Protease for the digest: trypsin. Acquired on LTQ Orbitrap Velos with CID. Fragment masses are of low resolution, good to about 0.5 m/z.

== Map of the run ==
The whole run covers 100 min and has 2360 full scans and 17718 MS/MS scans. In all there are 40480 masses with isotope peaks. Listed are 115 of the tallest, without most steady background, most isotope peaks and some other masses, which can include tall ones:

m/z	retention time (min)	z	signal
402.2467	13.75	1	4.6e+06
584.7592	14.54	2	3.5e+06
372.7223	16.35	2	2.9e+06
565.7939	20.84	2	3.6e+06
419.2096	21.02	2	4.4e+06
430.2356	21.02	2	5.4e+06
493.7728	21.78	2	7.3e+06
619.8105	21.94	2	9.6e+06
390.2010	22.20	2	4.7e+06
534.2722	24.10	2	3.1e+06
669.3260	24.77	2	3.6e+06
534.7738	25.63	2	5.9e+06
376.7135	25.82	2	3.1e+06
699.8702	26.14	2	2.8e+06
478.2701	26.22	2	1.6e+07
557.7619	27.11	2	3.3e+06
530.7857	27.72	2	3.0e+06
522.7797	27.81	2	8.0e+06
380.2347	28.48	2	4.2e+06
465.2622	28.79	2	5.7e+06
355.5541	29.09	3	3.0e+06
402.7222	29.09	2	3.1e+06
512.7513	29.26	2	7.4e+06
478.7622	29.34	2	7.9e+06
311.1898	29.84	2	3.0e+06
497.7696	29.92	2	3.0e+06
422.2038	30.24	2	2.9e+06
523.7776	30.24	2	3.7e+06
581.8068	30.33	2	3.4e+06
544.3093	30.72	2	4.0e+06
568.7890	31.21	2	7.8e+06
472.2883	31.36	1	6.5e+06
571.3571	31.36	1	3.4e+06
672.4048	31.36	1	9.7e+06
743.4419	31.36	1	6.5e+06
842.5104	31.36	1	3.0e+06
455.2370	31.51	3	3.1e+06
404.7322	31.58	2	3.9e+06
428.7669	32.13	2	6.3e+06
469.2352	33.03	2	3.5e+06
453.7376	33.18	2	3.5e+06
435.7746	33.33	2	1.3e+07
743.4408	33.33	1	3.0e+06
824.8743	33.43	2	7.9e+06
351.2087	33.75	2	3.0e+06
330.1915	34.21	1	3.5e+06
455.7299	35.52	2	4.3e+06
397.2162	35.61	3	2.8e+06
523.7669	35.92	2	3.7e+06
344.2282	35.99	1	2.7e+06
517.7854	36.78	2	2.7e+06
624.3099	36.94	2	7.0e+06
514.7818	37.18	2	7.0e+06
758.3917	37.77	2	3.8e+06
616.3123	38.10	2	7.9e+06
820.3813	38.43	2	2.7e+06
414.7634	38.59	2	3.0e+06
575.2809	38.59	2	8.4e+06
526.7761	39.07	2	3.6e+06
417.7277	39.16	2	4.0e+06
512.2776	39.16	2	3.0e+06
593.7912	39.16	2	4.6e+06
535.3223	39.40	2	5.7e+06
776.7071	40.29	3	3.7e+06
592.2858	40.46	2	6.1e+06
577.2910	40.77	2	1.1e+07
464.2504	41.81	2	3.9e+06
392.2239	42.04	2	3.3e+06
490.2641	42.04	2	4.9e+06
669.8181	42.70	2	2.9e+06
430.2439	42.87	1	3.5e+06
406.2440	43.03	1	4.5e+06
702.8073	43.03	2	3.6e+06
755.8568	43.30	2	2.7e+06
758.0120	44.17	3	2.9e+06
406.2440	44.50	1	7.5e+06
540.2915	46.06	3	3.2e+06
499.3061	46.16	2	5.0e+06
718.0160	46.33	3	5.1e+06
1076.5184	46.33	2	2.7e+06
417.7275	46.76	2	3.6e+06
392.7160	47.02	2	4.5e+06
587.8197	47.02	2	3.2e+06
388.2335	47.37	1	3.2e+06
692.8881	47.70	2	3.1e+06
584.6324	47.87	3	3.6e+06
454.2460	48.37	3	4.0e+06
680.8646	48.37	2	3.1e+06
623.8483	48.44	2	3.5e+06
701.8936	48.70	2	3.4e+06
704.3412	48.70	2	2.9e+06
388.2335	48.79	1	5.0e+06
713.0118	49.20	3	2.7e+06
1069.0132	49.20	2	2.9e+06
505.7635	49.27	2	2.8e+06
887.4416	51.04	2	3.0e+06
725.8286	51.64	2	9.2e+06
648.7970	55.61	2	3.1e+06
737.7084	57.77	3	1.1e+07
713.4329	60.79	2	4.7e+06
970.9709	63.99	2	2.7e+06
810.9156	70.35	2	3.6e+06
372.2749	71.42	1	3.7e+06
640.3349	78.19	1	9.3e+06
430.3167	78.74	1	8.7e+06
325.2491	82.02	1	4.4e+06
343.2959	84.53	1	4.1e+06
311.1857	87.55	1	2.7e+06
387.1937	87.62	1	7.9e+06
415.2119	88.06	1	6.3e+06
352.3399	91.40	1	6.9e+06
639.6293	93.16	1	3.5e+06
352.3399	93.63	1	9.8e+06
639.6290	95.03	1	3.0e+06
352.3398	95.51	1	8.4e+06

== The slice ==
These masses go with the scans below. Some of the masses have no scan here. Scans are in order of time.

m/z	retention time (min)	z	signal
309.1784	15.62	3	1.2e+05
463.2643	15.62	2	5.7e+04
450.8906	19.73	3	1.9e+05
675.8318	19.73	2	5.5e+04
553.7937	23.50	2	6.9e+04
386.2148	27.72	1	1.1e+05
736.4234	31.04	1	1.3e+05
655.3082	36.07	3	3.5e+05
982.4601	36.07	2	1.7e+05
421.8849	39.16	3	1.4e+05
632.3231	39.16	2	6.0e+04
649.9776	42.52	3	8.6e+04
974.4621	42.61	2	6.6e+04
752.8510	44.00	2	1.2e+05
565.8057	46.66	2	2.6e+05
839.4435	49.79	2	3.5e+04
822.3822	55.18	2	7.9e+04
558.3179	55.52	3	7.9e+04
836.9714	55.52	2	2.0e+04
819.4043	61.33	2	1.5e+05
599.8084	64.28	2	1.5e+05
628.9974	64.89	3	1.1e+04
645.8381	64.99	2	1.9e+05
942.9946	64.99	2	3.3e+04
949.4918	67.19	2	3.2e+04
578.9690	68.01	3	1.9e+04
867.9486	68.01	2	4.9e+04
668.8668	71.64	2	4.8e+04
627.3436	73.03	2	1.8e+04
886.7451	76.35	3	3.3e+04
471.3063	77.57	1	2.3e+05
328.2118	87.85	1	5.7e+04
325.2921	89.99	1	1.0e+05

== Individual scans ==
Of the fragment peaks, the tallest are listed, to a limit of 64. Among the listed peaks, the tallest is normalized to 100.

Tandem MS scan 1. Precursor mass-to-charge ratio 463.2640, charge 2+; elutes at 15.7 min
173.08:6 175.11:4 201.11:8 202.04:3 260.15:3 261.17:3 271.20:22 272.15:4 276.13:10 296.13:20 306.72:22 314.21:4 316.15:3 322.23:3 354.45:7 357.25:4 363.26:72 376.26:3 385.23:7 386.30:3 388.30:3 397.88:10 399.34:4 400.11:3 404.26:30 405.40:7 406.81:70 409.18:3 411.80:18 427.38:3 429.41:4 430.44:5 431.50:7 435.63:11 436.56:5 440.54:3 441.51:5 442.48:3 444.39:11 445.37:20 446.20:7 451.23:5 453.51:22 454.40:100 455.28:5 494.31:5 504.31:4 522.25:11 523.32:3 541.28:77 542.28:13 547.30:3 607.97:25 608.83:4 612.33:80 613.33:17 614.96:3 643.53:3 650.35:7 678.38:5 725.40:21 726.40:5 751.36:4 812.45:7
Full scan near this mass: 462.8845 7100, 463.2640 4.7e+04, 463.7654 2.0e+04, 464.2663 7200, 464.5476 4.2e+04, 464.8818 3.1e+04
Peptide: LSIAHQTR [near certain]
Annotation: 173.08 (a2), 175.11 (y1), 201.11 (b2), 271.20 (y4²⁺), 276.13 (y2), 296.13 (b3-H2O), 306.72 (y5²⁺), 314.21 (b3), 357.25 (a4), 363.26 (y6²⁺), 385.23 (b4), 397.88 (y7-H2O²⁺), 404.26 (y3), 405.40 (y3 M+1), 406.81 (y7²⁺), 454.40 (precursor-H2O²⁺), 494.31 (a5), 504.31 (b5-H2O), 522.25 (b5), 541.28 (y4), 542.28 (y4 M+1), 612.33 (y5), 613.33 (y5 M+1), 650.35 (b6), 725.40 (y6), 726.40 (y6 M+1), 751.36 (b7), 812.45 (y7)

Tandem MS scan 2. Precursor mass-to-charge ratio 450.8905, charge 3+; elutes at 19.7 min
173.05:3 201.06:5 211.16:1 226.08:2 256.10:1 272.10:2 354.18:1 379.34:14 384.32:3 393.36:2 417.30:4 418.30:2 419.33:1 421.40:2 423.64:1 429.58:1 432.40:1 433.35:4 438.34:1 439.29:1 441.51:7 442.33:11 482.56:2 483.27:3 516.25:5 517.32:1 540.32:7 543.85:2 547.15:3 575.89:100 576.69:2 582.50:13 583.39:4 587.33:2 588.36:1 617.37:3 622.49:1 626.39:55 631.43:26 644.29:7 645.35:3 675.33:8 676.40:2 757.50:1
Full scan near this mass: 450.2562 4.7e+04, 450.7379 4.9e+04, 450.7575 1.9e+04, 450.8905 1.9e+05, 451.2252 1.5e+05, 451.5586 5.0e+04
Peptide: VTADEVNEAM(+15.99)KK [near certain]
Annotation: 173.05 (a2), 201.06 (b2), 272.10 (b3), 516.25 (b5), 517.32 (b5 M+1), 540.32 (y9²⁺), 575.89 (y10²⁺), 626.39 (y11²⁺)

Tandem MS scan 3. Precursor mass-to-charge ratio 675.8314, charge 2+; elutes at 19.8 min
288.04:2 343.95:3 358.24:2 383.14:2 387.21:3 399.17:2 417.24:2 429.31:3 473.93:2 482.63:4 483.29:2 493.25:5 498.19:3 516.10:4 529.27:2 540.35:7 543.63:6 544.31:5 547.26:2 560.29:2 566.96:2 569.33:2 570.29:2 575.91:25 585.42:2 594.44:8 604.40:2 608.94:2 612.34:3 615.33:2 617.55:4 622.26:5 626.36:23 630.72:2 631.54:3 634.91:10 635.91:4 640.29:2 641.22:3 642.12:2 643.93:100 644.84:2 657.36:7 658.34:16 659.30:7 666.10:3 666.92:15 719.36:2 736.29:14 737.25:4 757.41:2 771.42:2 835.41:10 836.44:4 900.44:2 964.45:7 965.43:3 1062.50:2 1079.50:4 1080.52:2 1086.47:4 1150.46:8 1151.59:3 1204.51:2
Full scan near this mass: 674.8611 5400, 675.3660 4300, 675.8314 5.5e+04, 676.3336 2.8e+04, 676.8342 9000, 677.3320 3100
Same neutral mass as scan 2, in a different charge state and at about the same time. Shared peaks include that scan's b5, y9²⁺, y10²⁺ and y11²⁺.
Peptide: VTADEVNEAM(+15.99)KK [near certain]
Annotation: 387.21 (b4), 493.25 (y4), 498.19 (b5-H2O), 516.10 (b5), 540.35 (y9²⁺), 575.91 (y10²⁺), 615.33 (b6), 622.26 (y5), 626.36 (y11²⁺), 666.92 (precursor-H2O²⁺), 719.36 (y6-NH3), 736.29 (y6), 737.25 (y6 M+1), 835.41 (y7), 836.44 (y7 M+1), 964.45 (y8), 965.43 (y8 M+1), 1079.50 (y9), 1080.52 (y9 M+1), 1150.46 (y10), 1151.59 (y10 M+1), 1204.51 (b11)

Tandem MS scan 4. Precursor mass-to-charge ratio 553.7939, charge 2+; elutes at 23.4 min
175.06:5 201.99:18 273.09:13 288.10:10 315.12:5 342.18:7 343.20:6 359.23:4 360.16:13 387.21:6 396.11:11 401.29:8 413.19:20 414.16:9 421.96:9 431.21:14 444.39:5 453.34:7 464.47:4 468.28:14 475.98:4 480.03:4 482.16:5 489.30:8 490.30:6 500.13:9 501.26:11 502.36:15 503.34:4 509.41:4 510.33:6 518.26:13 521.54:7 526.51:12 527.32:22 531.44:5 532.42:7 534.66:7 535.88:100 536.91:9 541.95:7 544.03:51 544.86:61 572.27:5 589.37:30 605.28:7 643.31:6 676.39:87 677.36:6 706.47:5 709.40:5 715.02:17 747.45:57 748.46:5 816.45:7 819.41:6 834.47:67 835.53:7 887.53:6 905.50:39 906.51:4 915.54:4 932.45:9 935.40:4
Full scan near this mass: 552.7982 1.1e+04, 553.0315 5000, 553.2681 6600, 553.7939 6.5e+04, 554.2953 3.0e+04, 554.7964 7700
Peptide: SNASASSTLIR [near certain]
Annotation: 175.06 (y1), 201.99 (b2), 273.09 (b3), 288.10 (y2), 342.18 (b4-H2O), 360.16 (b4), 401.29 (y3), 413.19 (b5-H2O), 431.21 (b5), 453.34 (y9²⁺), 500.13 (b6-H2O), 501.26 (b6-NH3 or y10-H2O²⁺), 502.36 (y4), 503.34 (y4 M+1), 510.33 (y10²⁺), 518.26 (b6), 544.86 (precursor-H2O²⁺), 572.27 (y5-NH3), 589.37 (y5), 605.28 (b7), 676.39 (y6), 677.36 (y6 M+1), 747.45 (y7), 748.46 (y7 M+1), 816.45 (y8-H2O), 819.41 (b9), 834.47 (y8), 835.53 (y8 M+1), 887.53 (y9-H2O), 905.50 (y9), 906.51 (y9 M+1), 915.54 (b10-NH3), 932.45 (b10)

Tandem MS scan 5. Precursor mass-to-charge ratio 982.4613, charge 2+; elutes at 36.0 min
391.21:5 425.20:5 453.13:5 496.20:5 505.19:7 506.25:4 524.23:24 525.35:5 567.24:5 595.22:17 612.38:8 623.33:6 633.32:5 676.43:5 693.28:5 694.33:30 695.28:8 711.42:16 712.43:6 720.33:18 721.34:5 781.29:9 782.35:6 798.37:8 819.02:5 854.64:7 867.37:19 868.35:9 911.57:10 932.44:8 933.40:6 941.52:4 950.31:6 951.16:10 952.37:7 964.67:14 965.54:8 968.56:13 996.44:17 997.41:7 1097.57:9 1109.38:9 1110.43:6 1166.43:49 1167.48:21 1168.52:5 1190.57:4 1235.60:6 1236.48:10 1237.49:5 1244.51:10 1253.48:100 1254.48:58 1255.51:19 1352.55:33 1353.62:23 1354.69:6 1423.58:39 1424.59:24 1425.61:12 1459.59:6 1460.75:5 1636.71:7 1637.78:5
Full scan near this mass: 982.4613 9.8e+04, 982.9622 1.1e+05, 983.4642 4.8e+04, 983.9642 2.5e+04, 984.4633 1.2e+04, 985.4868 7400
Peptide: AANAGGVAVSGLEM(+15.99)SQNSER [near certain]
Annotation: 391.21 (y3), 425.20 (b6-NH3), 505.19 (y4), 524.23 (b7-NH3), 525.35 (b7-NH3 M+1), 595.22 (b8-NH3), 612.38 (b8), 633.32 (y5), 693.28 (b9-H2O), 694.33 (b9-NH3), 695.28 (b9-NH3 M+1), 711.42 (b9), 720.33 (y6), 721.34 (y6 M+1), 781.29 (b10-NH3 or y15-H2O²⁺), 798.37 (b10), 819.02 (y16²⁺), 854.64 (y17²⁺), 867.37 (y7), 868.35 (y7 M+1), 911.57 (y18²⁺), 968.56 (b12), 996.44 (y8), 997.41 (y8 M+1), 1097.57 (b13), 1109.38 (y9), 1110.43 (y9 M+1), 1166.43 (y10), 1167.48 (y10 M+1), 1235.60 (y11-H2O), 1236.48 (y11-NH3), 1237.49 (y11-NH3 M+1), 1244.51 (b14), 1253.48 (y11), 1254.48 (y11 M+1), 1352.55 (y12), 1353.62 (y12 M+1), 1423.58 (y13), 1424.59 (y13 M+1), 1459.59 (b16), 1460.75 (b16 M+1), 1636.71 (y16), 1637.78 (y16 M+1)

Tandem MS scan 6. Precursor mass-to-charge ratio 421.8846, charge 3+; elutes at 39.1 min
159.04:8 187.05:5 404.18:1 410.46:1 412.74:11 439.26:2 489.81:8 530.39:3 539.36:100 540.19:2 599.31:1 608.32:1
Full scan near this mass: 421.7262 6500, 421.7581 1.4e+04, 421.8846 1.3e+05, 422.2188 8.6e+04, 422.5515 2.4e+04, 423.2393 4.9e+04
Peptide: SVVTGLEM(+15.99)FHK [very likely]
Annotation: 159.04 (a2), 187.05 (b2), 489.81 (y8²⁺), 530.39 (y9-H2O²⁺), 539.36 (y9²⁺)

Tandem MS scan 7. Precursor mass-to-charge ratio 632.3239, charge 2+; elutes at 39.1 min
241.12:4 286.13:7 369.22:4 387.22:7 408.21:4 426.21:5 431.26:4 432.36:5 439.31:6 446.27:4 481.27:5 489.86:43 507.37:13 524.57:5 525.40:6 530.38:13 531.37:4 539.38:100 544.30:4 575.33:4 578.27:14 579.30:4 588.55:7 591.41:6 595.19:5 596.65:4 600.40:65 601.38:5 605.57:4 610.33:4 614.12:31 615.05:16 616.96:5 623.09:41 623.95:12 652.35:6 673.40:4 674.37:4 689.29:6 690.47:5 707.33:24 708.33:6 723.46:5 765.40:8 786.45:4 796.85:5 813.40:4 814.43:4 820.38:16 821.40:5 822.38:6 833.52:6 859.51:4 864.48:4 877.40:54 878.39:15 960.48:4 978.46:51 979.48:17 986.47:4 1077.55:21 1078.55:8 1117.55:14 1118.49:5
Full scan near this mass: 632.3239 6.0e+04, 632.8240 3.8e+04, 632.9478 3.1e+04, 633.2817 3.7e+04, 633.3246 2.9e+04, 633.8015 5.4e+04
Peptide: SVVTGLEM(+15.99)FHK [near certain]
Annotation: 286.13 (b3), 369.22 (b4-H2O), 387.22 (b4), 426.21 (b5-H2O), 431.26 (y3), 439.31 (y7²⁺), 489.86 (y8²⁺), 530.38 (y9-H2O²⁺), 539.38 (y9²⁺), 578.27 (y4), 579.30 (y4 M+1), 623.09 (precursor-H2O²⁺), 689.29 (y5-H2O), 707.33 (y5), 708.33 (y5 M+1), 820.38 (y6), 821.40 (y6 M+1), 833.52 (b8), 877.40 (y7), 878.39 (y7 M+1), 960.48 (y8-H2O), 978.46 (y8), 979.48 (y8 M+1), 1077.55 (y9), 1078.55 (y9 M+1), 1117.55 (b10), 1118.49 (b10 M+1)

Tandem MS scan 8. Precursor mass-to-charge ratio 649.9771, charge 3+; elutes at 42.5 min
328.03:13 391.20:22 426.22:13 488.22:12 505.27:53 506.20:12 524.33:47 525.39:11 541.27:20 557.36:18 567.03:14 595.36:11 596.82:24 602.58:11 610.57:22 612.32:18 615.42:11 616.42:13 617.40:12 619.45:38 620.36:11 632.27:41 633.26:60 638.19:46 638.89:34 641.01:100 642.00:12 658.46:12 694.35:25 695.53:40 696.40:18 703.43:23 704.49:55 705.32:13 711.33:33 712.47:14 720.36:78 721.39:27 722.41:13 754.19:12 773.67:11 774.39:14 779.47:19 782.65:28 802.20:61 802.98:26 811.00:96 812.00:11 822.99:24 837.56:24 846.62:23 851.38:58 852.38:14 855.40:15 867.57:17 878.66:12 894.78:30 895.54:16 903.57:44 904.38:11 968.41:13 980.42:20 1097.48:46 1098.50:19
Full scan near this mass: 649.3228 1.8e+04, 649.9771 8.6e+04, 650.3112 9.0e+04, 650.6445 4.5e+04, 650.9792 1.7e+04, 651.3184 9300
Compared with scan 5, this peptide measures about 16.00 Da lighter. The peaks in common include scan 5's b8, b9, b12, b13, y3, y4, y5 and y6. Shifted by that mass, divided by the ion's charge: scan 5's y7 to 851.38, y8 to 980.42, y16²⁺ to 811.00, y17²⁺ to 846.62, y18²⁺ to 903.57.
Peptide: AANAGGVAVSGLEMSQNSER [near certain]
Annotation: 391.20 (y3), 426.22 (y7²⁺), 488.22 (y4-NH3), 505.27 (y4), 506.20 (y4 M+1), 541.27 (b7), 612.32 (b8), 619.45 (y11²⁺), 633.26 (y5), 658.46 (b15²⁺), 694.35 (b9-NH3), 704.49 (y13²⁺), 711.33 (b9), 712.47 (b9 M+1), 720.36 (y6), 721.39 (y6 M+1), 754.19 (y14²⁺), 779.47 (b17²⁺), 782.65 (y15²⁺), 811.00 (y16²⁺), 822.99 (b18²⁺), 846.62 (y17²⁺), 851.38 (y7), 852.38 (y7 M+1), 855.40 (b11), 903.57 (y18²⁺), 968.41 (b12), 980.42 (y8), 1097.48 (b13), 1098.50 (b13 M+1)

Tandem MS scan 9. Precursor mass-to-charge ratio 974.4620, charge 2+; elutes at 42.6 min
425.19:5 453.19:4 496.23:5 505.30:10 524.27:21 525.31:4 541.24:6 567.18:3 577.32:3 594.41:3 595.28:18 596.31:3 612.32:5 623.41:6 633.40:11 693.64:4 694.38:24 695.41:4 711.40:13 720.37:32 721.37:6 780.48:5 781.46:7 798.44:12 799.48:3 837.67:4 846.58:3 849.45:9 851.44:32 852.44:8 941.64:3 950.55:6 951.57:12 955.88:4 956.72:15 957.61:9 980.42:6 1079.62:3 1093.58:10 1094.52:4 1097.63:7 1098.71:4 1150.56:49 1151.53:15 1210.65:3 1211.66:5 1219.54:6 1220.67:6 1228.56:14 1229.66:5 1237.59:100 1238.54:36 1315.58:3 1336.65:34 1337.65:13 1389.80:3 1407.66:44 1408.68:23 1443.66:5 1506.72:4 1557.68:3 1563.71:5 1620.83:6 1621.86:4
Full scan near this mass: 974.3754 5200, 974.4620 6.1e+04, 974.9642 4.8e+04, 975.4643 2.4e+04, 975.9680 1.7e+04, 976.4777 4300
Same neutral mass as scan 8, in a different charge state and at about the same time. The peaks in common include scan 8's b9, b13, y4, y5, y6, y7, y8 and y17²⁺.
Peptide: AANAGGVAVSGLEMSQNSER [near certain]
Annotation: 425.19 (b6-NH3), 505.30 (y4), 524.27 (b7-NH3), 525.31 (b7-NH3 M+1), 541.24 (b7), 594.41 (b8-H2O), 595.28 (b8-NH3), 596.31 (b8-NH3 M+1), 612.32 (b8), 633.40 (y5), 694.38 (b9-NH3), 695.41 (b9-NH3 M+1), 711.40 (b9), 720.37 (y6), 721.37 (y6 M+1), 780.48 (b10-H2O), 781.46 (b10-NH3), 798.44 (b10), 799.48 (b10 M+1), 846.58 (y17²⁺), 851.44 (y7), 852.44 (y7 M+1), 950.55 (b12-H2O), 951.57 (b12-NH3), 980.42 (y8), 1079.62 (b13-H2O), 1093.58 (y9), 1094.52 (y9 M+1), 1097.63 (b13), 1098.71 (b13 M+1), 1150.56 (y10), 1151.53 (y10 M+1), 1210.65 (b14-H2O), 1211.66 (b14-NH3), 1219.54 (y11-H2O), 1228.56 (b14), 1229.66 (b14 M+1), 1237.59 (y11), 1238.54 (y11 M+1), 1315.58 (b15), 1336.65 (y12), 1337.65 (y12 M+1), 1389.80 (y13-H2O), 1407.66 (y13), 1408.68 (y13 M+1), 1443.66 (b16), 1506.72 (y14), 1557.68 (b17), 1563.71 (y15), 1620.83 (y16), 1621.86 (y16 M+1)

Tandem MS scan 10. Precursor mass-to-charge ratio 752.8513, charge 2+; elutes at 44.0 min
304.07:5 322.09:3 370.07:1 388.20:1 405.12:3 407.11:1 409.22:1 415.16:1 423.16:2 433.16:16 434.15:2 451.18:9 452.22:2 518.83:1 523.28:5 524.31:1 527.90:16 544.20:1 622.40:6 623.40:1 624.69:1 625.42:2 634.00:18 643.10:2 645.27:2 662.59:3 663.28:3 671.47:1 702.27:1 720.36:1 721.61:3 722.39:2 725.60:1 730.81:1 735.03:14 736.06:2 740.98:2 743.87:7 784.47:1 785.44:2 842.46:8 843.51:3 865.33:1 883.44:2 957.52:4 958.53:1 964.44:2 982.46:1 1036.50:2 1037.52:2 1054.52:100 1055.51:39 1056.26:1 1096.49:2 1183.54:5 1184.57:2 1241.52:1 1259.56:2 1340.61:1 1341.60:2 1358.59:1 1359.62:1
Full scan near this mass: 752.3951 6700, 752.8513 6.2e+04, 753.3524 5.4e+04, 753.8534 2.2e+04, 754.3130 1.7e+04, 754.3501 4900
Peptide: YGTEPDGYVNYVK [near certain]
Annotation: 304.07 (b3-H2O), 322.09 (b3), 423.16 (a4), 433.16 (b4-H2O), 434.15 (b4-H2O M+1), 451.18 (b4), 452.22 (b4 M+1), 523.28 (y4), 524.31 (y4 M+1), 527.90 (y9²⁺), 622.40 (y5), 623.40 (y5 M+1), 634.00 (y11-H2O²⁺), 663.28 (b6), 743.87 (precursor-H2O²⁺), 785.44 (y6), 842.46 (y7), 843.51 (y7 M+1), 957.52 (y8), 958.53 (y8 M+1), 964.44 (b9-H2O), 1036.50 (y9-H2O), 1054.52 (y9), 1055.51 (y9 M+1), 1183.54 (y10), 1184.57 (y10 M+1)

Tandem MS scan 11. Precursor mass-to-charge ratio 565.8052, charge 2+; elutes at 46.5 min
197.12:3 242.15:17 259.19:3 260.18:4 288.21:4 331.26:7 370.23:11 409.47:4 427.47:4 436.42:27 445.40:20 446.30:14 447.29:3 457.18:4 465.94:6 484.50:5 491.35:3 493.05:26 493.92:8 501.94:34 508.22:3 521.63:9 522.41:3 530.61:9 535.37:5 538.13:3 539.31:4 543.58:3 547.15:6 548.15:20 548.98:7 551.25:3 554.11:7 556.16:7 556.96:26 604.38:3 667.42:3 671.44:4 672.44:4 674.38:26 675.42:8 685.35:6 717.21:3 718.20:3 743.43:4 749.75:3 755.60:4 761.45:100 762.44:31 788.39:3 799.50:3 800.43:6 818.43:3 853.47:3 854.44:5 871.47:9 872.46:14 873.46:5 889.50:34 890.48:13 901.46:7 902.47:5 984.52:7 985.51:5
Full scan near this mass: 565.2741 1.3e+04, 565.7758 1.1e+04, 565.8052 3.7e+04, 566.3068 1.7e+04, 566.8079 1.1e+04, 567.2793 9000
Peptide: AGLQSDIDALK [near certain]
Annotation: 242.15 (b3), 260.18 (y2), 331.26 (y3), 370.23 (b4), 436.42 (y8-H2O²⁺), 445.40 (y8²⁺), 446.30 (y4), 447.29 (y4 M+1), 457.18 (b5), 501.94 (y9²⁺), 530.61 (y10²⁺), 556.96 (precursor-H2O²⁺), 667.42 (b7-H2O), 674.38 (y6), 675.42 (y6 M+1), 685.35 (b7), 743.43 (y7-H2O), 761.45 (y7), 762.44 (y7 M+1), 800.43 (b8), 853.47 (b9-H2O), 854.44 (b9-NH3), 871.47 (b9), 872.46 (y8-NH3), 873.46 (y8-NH3 M+1), 889.50 (y8), 890.48 (y8 M+1)

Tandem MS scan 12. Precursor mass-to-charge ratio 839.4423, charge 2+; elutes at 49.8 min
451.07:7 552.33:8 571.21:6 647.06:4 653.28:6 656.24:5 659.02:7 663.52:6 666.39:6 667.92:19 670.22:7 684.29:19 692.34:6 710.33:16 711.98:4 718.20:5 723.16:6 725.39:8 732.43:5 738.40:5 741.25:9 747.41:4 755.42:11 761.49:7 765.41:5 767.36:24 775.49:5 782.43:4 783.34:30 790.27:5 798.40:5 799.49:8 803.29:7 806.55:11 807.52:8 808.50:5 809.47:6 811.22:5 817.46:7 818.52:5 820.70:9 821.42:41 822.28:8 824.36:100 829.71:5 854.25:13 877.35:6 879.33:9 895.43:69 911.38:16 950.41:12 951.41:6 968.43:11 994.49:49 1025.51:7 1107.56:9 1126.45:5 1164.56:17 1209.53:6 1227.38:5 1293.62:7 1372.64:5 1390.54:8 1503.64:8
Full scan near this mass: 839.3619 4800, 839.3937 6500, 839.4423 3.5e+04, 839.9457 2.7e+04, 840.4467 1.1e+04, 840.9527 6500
Peptide: AAIEEGIVAGGGTTYIR [near certain]
Annotation: 451.07 (y3), 552.33 (y4), 571.21 (b6), 653.28 (y5), 656.24 (a7), 666.39 (b7-H2O), 684.29 (b7), 692.34 (y6-H2O), 710.33 (y6), 711.98 (y14²⁺), 755.42 (a8), 765.41 (b8-H2O), 767.36 (y7), 783.34 (b8), 824.36 (y8), 877.35 (y9-H2O), 895.43 (y9), 911.38 (b10), 950.41 (b11-H2O), 951.41 (b11-H2O M+1), 968.43 (b11), 994.49 (y10), 1025.51 (b12), 1107.56 (y11), 1126.45 (b13), 1164.56 (y12), 1209.53 (b14-H2O), 1293.62 (y13), 1372.64 (b15-H2O), 1390.54 (b15), 1503.64 (b16)

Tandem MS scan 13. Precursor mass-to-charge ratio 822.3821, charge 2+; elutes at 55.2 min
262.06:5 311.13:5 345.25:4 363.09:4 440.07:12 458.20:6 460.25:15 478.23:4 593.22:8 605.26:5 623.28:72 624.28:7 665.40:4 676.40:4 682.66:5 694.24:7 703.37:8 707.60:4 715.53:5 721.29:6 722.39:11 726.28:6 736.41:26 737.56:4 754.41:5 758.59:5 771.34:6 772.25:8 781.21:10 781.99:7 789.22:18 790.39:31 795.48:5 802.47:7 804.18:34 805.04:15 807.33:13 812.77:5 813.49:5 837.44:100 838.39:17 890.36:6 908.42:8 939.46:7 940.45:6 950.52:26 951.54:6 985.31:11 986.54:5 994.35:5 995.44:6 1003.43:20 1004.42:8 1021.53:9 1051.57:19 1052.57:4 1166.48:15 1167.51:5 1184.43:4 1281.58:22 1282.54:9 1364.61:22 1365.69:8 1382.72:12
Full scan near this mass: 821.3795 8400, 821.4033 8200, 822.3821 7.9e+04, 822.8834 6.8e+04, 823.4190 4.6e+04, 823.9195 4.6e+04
Peptide: M(+15.99)NTDDTITIYDVAR [near certain]
Annotation: 262.06 (b2), 345.25 (y3), 363.09 (b3), 460.25 (y4), 478.23 (b4), 593.22 (b5), 605.26 (y5-H2O), 623.28 (y5), 624.28 (y5 M+1), 694.24 (b6), 736.41 (y6), 737.56 (y6 M+1), 789.22 (b7-H2O), 807.33 (b7), 813.49 (precursor-H2O²⁺), 837.44 (y7), 838.39 (y7 M+1), 890.36 (b8-H2O), 908.42 (b8), 950.52 (y8), 951.54 (y8 M+1), 1003.43 (b9-H2O), 1021.53 (b9), 1051.57 (y9), 1052.57 (y9 M+1), 1166.48 (b10-H2O or y10), 1184.43 (b10), 1281.58 (y11), 1364.61 (y12-H2O), 1382.72 (y12)

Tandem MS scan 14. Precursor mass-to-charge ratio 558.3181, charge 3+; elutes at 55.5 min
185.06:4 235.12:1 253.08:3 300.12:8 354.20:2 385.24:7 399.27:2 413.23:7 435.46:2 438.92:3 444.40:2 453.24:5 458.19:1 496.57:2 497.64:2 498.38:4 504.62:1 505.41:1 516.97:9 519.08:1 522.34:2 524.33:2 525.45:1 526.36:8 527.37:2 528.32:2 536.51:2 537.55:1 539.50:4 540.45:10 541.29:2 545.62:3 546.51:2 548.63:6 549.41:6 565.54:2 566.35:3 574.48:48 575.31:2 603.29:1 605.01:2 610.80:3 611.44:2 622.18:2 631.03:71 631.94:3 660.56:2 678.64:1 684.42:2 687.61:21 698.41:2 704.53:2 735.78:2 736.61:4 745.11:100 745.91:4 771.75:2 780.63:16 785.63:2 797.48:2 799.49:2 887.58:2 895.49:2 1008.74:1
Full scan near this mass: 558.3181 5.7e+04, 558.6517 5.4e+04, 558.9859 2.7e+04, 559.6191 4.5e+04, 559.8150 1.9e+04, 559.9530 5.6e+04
Peptide: LADLIDRPNVLVTPH [near certain]
Annotation: 185.06 (b2), 253.08 (y2), 300.12 (b3), 385.24 (a4), 413.23 (b4), 453.24 (y4), 516.97 (y9²⁺), 526.36 (b5), 527.37 (b5 M+1), 566.35 (y5), 574.48 (y10²⁺), 610.80 (b11²⁺), 631.03 (y11²⁺), 660.56 (b12²⁺), 687.61 (y12²⁺), 745.11 (y13²⁺), 780.63 (y14²⁺), 797.48 (b7)

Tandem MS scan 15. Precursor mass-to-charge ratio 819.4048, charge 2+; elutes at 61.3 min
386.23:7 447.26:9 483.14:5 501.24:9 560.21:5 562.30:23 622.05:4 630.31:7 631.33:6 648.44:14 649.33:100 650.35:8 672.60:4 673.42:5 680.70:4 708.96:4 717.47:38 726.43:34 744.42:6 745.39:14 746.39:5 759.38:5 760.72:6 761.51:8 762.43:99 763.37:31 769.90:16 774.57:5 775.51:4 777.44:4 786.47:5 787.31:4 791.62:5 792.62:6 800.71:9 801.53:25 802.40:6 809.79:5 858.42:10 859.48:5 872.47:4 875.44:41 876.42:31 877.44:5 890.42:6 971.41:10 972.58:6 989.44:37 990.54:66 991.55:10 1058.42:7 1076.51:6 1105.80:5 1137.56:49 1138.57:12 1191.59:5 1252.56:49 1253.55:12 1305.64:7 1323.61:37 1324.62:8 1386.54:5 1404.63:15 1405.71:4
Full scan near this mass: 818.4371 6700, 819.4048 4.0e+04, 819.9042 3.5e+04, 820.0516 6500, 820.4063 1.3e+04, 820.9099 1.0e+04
Peptide: VSQADFDILSDNVSK [near certain]
Annotation: 386.23 (b4), 447.26 (y4), 483.14 (b5-H2O), 501.24 (b5), 562.30 (y5), 630.31 (b6-H2O), 648.44 (b6), 649.33 (y6), 650.35 (y6 M+1), 717.47 (y13-H2O²⁺), 726.43 (y13²⁺), 744.42 (y7-H2O), 745.39 (y7-NH3 or b7-H2O), 762.43 (y7), 769.90 (y14²⁺), 858.42 (b8-H2O or y8-NH3), 875.44 (y8), 971.41 (b9-H2O), 989.44 (b9), 990.54 (y9), 991.55 (y9 M+1), 1076.51 (b10), 1137.56 (y10), 1138.57 (y10 M+1), 1191.59 (b11), 1252.56 (y11), 1253.55 (y11 M+1), 1323.61 (y12), 1324.62 (y12 M+1), 1404.63 (b13), 1405.71 (b13 M+1)

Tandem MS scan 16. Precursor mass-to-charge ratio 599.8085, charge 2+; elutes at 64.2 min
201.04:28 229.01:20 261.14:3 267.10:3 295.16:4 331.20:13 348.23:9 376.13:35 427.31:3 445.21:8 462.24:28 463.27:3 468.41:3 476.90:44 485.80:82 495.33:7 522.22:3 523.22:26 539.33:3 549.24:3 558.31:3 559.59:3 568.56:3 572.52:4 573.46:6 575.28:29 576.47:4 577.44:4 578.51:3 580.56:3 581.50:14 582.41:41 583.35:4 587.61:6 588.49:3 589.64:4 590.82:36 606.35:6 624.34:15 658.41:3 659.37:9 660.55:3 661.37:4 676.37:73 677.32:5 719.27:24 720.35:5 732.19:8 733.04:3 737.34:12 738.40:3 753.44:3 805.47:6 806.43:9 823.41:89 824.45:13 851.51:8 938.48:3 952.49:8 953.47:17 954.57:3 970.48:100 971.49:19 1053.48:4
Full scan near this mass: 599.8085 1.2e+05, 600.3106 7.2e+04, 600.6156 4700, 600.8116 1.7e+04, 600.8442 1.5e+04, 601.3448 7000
Peptide: DIFFTINSNK [near certain]
Annotation: 201.04 (a2), 229.01 (b2), 261.14 (y2), 331.20 (y3-NH3), 348.23 (y3 or a3), 376.13 (b3), 445.21 (y4-NH3), 462.24 (y4), 463.27 (y4 M+1), 476.90 (y8-H2O²⁺), 485.80 (y8²⁺), 495.33 (a4), 523.22 (b4), 558.31 (y5-NH3), 575.28 (y5), 576.47 (y5 M+1), 590.82 (precursor-H2O²⁺), 606.35 (b5-H2O), 624.34 (b5), 658.41 (y6-H2O), 659.37 (y6-NH3), 660.55 (y6-NH3 M+1), 676.37 (y6), 677.32 (y6 M+1), 719.27 (b6-H2O), 720.35 (b6-H2O M+1), 737.34 (b6), 738.40 (b6 M+1), 805.47 (y7-H2O), 806.43 (y7-NH3), 823.41 (y7), 824.45 (y7 M+1), 851.51 (b7), 938.48 (b8), 952.49 (y8-H2O), 953.47 (y8-NH3), 954.57 (y8-NH3 M+1), 970.48 (y8), 971.49 (y8 M+1)

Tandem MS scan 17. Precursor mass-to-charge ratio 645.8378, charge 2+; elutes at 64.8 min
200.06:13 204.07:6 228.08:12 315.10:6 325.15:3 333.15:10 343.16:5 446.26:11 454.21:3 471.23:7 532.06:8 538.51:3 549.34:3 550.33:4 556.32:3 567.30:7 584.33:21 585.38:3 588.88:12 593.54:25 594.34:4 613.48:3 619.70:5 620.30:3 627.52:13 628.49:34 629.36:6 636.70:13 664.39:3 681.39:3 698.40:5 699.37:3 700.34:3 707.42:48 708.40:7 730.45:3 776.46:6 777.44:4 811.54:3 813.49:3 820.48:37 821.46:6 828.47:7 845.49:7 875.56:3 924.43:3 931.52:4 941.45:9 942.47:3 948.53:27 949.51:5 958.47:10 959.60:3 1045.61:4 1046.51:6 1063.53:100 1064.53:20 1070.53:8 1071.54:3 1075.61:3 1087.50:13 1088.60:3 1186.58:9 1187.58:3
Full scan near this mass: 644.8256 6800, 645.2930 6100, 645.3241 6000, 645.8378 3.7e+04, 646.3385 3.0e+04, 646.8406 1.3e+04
Peptide: NLDQLNFLEGK [near certain]
Annotation: 200.06 (a2), 204.07 (y2), 228.08 (b2), 325.15 (b3-H2O), 333.15 (y3), 343.16 (b3), 446.26 (y4), 454.21 (b4-NH3), 471.23 (b4), 556.32 (a5), 567.30 (b5-NH3), 584.33 (b5), 585.38 (b5 M+1), 588.88 (y10²⁺), 636.70 (precursor-H2O²⁺), 681.39 (b6-NH3), 698.40 (b6), 707.42 (y6), 708.40 (y6 M+1), 820.48 (y7), 821.46 (y7 M+1), 828.47 (b7-NH3), 845.49 (b7), 931.52 (y8-NH3), 941.45 (b8-NH3), 942.47 (b8-NH3 M+1), 948.53 (y8), 949.51 (y8 M+1), 958.47 (b8), 959.60 (b8 M+1), 1045.61 (y9-H2O), 1046.51 (y9-NH3), 1063.53 (y9), 1064.53 (y9 M+1), 1070.53 (b9-NH3), 1071.54 (b9-NH3 M+1), 1087.50 (b9), 1088.60 (b9 M+1)

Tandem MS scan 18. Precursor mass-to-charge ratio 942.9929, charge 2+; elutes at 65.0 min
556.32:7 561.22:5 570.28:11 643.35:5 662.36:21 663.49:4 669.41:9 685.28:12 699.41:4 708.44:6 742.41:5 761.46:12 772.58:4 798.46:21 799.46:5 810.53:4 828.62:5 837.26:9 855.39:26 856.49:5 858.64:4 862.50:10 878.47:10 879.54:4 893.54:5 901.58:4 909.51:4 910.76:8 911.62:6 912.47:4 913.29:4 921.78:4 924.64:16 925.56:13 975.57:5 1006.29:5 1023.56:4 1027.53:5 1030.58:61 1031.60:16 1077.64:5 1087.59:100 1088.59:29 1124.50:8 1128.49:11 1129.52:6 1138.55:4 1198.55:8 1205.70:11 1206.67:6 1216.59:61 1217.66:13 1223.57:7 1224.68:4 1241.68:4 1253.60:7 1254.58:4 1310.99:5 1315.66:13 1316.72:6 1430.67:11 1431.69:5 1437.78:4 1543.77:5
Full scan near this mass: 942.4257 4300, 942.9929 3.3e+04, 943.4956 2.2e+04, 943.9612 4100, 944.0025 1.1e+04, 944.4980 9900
Peptide: VIELDVEGPATVTADDLK [near certain]
Annotation: 561.22 (y5), 570.28 (b5), 662.36 (y6), 663.49 (y6 M+1), 669.41 (b6), 761.46 (y7), 772.58 (y15²⁺), 798.46 (b7), 799.46 (b7 M+1), 837.26 (y16²⁺ or b8-H2O), 855.39 (b8), 856.49 (b8 M+1), 862.50 (y8), 893.54 (y17²⁺), 1023.56 (b10), 1030.58 (y10), 1031.60 (y10 M+1), 1087.59 (y11), 1088.59 (y11 M+1), 1124.50 (b11), 1198.55 (y12-H2O), 1205.70 (b12-H2O), 1206.67 (b12-H2O M+1), 1216.59 (y12), 1217.66 (y12 M+1), 1223.57 (b12), 1224.68 (b12 M+1), 1315.66 (y13), 1316.72 (y13 M+1), 1430.67 (y14), 1431.69 (y14 M+1), 1543.77 (y15)

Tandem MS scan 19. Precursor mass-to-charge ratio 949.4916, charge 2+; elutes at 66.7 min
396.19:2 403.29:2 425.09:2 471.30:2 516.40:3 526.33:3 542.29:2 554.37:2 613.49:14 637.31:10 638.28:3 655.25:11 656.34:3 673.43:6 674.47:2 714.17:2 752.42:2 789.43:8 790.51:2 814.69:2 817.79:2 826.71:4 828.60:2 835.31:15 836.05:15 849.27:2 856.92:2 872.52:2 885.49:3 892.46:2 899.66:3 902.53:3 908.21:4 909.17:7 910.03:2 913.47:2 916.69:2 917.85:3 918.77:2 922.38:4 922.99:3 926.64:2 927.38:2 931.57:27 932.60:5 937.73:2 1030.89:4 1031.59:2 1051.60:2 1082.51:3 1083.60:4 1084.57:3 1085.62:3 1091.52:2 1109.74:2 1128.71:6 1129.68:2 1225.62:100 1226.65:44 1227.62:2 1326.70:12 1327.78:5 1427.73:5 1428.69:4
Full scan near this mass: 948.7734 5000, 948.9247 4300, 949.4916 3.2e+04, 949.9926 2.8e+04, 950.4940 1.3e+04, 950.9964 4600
Peptide: EVLETTPPELSADIIDR [near certain]
Annotation: 403.29 (y3), 471.30 (b4), 554.37 (b5-H2O), 613.49 (y11²⁺), 655.25 (b6-H2O), 673.43 (b6), 674.47 (b6 M+1), 752.42 (b7-H2O), 789.43 (y7), 790.51 (y7 M+1), 835.31 (y15²⁺), 885.49 (y8-NH3), 902.53 (y8), 1031.59 (y9), 1091.52 (b10-H2O), 1128.71 (y10), 1129.68 (y10 M+1), 1225.62 (y11), 1226.65 (y11 M+1), 1326.70 (y12), 1327.78 (y12 M+1), 1427.73 (y13), 1428.69 (y13 M+1)

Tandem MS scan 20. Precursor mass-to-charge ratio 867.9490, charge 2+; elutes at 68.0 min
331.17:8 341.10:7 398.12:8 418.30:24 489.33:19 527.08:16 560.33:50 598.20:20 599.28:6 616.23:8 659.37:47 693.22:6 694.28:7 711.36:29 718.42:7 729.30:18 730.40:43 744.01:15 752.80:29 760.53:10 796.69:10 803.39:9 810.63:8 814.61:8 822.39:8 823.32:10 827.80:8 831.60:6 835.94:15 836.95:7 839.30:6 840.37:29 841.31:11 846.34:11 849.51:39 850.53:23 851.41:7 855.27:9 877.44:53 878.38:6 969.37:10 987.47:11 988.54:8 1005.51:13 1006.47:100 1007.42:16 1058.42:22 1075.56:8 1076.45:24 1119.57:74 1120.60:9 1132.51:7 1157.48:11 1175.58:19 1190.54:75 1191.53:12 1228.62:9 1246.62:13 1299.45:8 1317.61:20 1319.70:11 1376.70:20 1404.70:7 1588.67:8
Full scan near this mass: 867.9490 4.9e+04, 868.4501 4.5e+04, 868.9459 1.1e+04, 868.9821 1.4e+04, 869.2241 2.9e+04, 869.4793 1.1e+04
Peptide: ETQGEALEFAVAASALK [near certain]
Annotation: 341.10 (b3-H2O), 398.12 (b4-H2O), 418.30 (y4), 489.33 (y5), 527.08 (b5-H2O), 560.33 (y6), 598.20 (b6-H2O), 616.23 (b6), 659.37 (y7), 711.36 (b7-H2O), 729.30 (b7), 730.40 (y8), 744.01 (y15-H2O²⁺), 752.80 (y15²⁺), 803.39 (y16²⁺), 840.37 (b8-H2O), 877.44 (y9), 878.38 (y9 M+1), 987.47 (b9-H2O), 1005.51 (b9), 1006.47 (y10), 1007.42 (y10 M+1), 1058.42 (b10-H2O), 1076.45 (b10), 1119.57 (y11), 1120.60 (y11 M+1), 1157.48 (b11-H2O), 1175.58 (b11), 1190.54 (y12), 1191.53 (y12 M+1), 1228.62 (b12-H2O), 1246.62 (b12), 1299.45 (b13-H2O), 1317.61 (b13), 1319.70 (y13), 1376.70 (y14), 1404.70 (b14), 1588.67 (b16)

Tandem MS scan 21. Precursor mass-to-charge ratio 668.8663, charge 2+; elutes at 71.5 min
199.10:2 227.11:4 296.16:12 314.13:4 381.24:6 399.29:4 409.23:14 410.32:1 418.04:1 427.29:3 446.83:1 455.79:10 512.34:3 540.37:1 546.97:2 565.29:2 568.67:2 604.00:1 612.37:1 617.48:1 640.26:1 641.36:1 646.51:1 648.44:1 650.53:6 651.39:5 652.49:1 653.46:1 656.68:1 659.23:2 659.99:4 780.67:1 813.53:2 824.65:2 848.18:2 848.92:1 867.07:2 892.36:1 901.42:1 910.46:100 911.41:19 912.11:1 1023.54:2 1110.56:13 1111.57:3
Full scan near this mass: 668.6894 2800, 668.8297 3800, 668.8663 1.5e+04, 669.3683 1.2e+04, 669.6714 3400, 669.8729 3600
Peptide: unidentified

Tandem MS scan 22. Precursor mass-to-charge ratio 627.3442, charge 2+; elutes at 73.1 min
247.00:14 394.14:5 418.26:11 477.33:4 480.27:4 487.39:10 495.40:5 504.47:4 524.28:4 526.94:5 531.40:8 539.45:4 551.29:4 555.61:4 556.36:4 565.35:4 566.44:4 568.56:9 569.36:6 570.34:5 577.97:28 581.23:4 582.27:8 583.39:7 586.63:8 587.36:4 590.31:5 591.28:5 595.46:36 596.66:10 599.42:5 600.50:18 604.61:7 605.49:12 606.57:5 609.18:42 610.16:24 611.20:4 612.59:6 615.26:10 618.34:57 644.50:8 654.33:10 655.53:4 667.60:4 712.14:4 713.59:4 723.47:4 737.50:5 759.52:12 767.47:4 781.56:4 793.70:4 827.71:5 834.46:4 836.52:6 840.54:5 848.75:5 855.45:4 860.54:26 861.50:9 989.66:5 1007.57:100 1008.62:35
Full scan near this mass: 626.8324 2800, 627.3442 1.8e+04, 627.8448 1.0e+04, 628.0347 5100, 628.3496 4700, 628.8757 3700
Peptide: VM(+15.99)FTDLLGTIK [near certain]
Annotation: 247.00 (b2), 394.14 (b3), 418.26 (y4), 477.33 (b4-H2O), 531.40 (y5), 577.97 (y10²⁺), 582.27 (a5), 618.34 (precursor-H2O²⁺), 644.50 (y6), 723.47 (b6), 759.52 (y7), 836.52 (b7), 860.54 (y8), 861.50 (y8 M+1), 989.66 (y9-H2O), 1007.57 (y9), 1008.62 (y9 M+1)

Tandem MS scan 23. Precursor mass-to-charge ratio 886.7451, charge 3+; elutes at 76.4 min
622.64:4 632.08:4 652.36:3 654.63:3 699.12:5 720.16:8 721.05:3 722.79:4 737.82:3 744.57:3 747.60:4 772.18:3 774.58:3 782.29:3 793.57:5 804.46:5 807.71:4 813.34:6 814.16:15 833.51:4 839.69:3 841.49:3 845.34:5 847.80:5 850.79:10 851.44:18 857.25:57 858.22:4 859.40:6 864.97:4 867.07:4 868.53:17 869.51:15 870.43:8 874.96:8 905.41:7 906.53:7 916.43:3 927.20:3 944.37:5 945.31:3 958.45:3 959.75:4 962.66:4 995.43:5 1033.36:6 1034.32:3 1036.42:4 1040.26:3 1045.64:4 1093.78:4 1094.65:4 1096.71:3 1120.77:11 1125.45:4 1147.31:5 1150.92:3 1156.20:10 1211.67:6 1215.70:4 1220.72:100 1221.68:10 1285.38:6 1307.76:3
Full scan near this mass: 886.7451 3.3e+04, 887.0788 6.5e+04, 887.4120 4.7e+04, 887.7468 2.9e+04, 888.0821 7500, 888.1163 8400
Peptide: LTYALDEVGYSIAQTYEANHAEEA [very likely]
Annotation: 868.53 (y16-H2O²⁺), 905.41 (b8), 1033.36 (y9), 1034.32 (y9 M+1), 1120.77 (b20²⁺), 1125.45 (b10), 1156.20 (b21²⁺), 1220.72 (b22²⁺)

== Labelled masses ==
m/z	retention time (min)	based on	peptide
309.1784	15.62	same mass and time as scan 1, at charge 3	LSIAHQTR
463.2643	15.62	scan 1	LSIAHQTR
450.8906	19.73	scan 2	VTADEVNEAM(+15.99)KK
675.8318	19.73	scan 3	VTADEVNEAM(+15.99)KK
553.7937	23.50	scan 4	SNASASSTLIR
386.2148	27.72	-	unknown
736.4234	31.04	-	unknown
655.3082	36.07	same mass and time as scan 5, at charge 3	AANAGGVAVSGLEM(+15.99)SQNSER
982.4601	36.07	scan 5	AANAGGVAVSGLEM(+15.99)SQNSER
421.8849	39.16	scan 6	SVVTGLEM(+15.99)FHK
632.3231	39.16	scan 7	SVVTGLEM(+15.99)FHK
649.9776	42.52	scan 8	AANAGGVAVSGLEMSQNSER
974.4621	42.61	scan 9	AANAGGVAVSGLEMSQNSER
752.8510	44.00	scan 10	YGTEPDGYVNYVK
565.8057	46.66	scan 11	AGLQSDIDALK
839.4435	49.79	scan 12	AAIEEGIVAGGGTTYIR
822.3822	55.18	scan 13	M(+15.99)NTDDTITIYDVAR
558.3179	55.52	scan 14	LADLIDRPNVLVTPH
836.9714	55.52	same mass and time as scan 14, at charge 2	LADLIDRPNVLVTPH
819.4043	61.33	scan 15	VSQADFDILSDNVSK
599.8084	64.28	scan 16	DIFFTINSNK
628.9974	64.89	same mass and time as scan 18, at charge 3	VIELDVEGPATVTADDLK
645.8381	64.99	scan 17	NLDQLNFLEGK
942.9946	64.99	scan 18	VIELDVEGPATVTADDLK
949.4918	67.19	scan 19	EVLETTPPELSADIIDR
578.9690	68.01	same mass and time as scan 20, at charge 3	ETQGEALEFAVAASALK
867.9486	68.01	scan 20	ETQGEALEFAVAASALK
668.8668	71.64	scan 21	unknown
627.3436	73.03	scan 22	VM(+15.99)FTDLLGTIK
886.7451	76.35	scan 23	LTYALDEVGYSIAQTYEANHAEEA
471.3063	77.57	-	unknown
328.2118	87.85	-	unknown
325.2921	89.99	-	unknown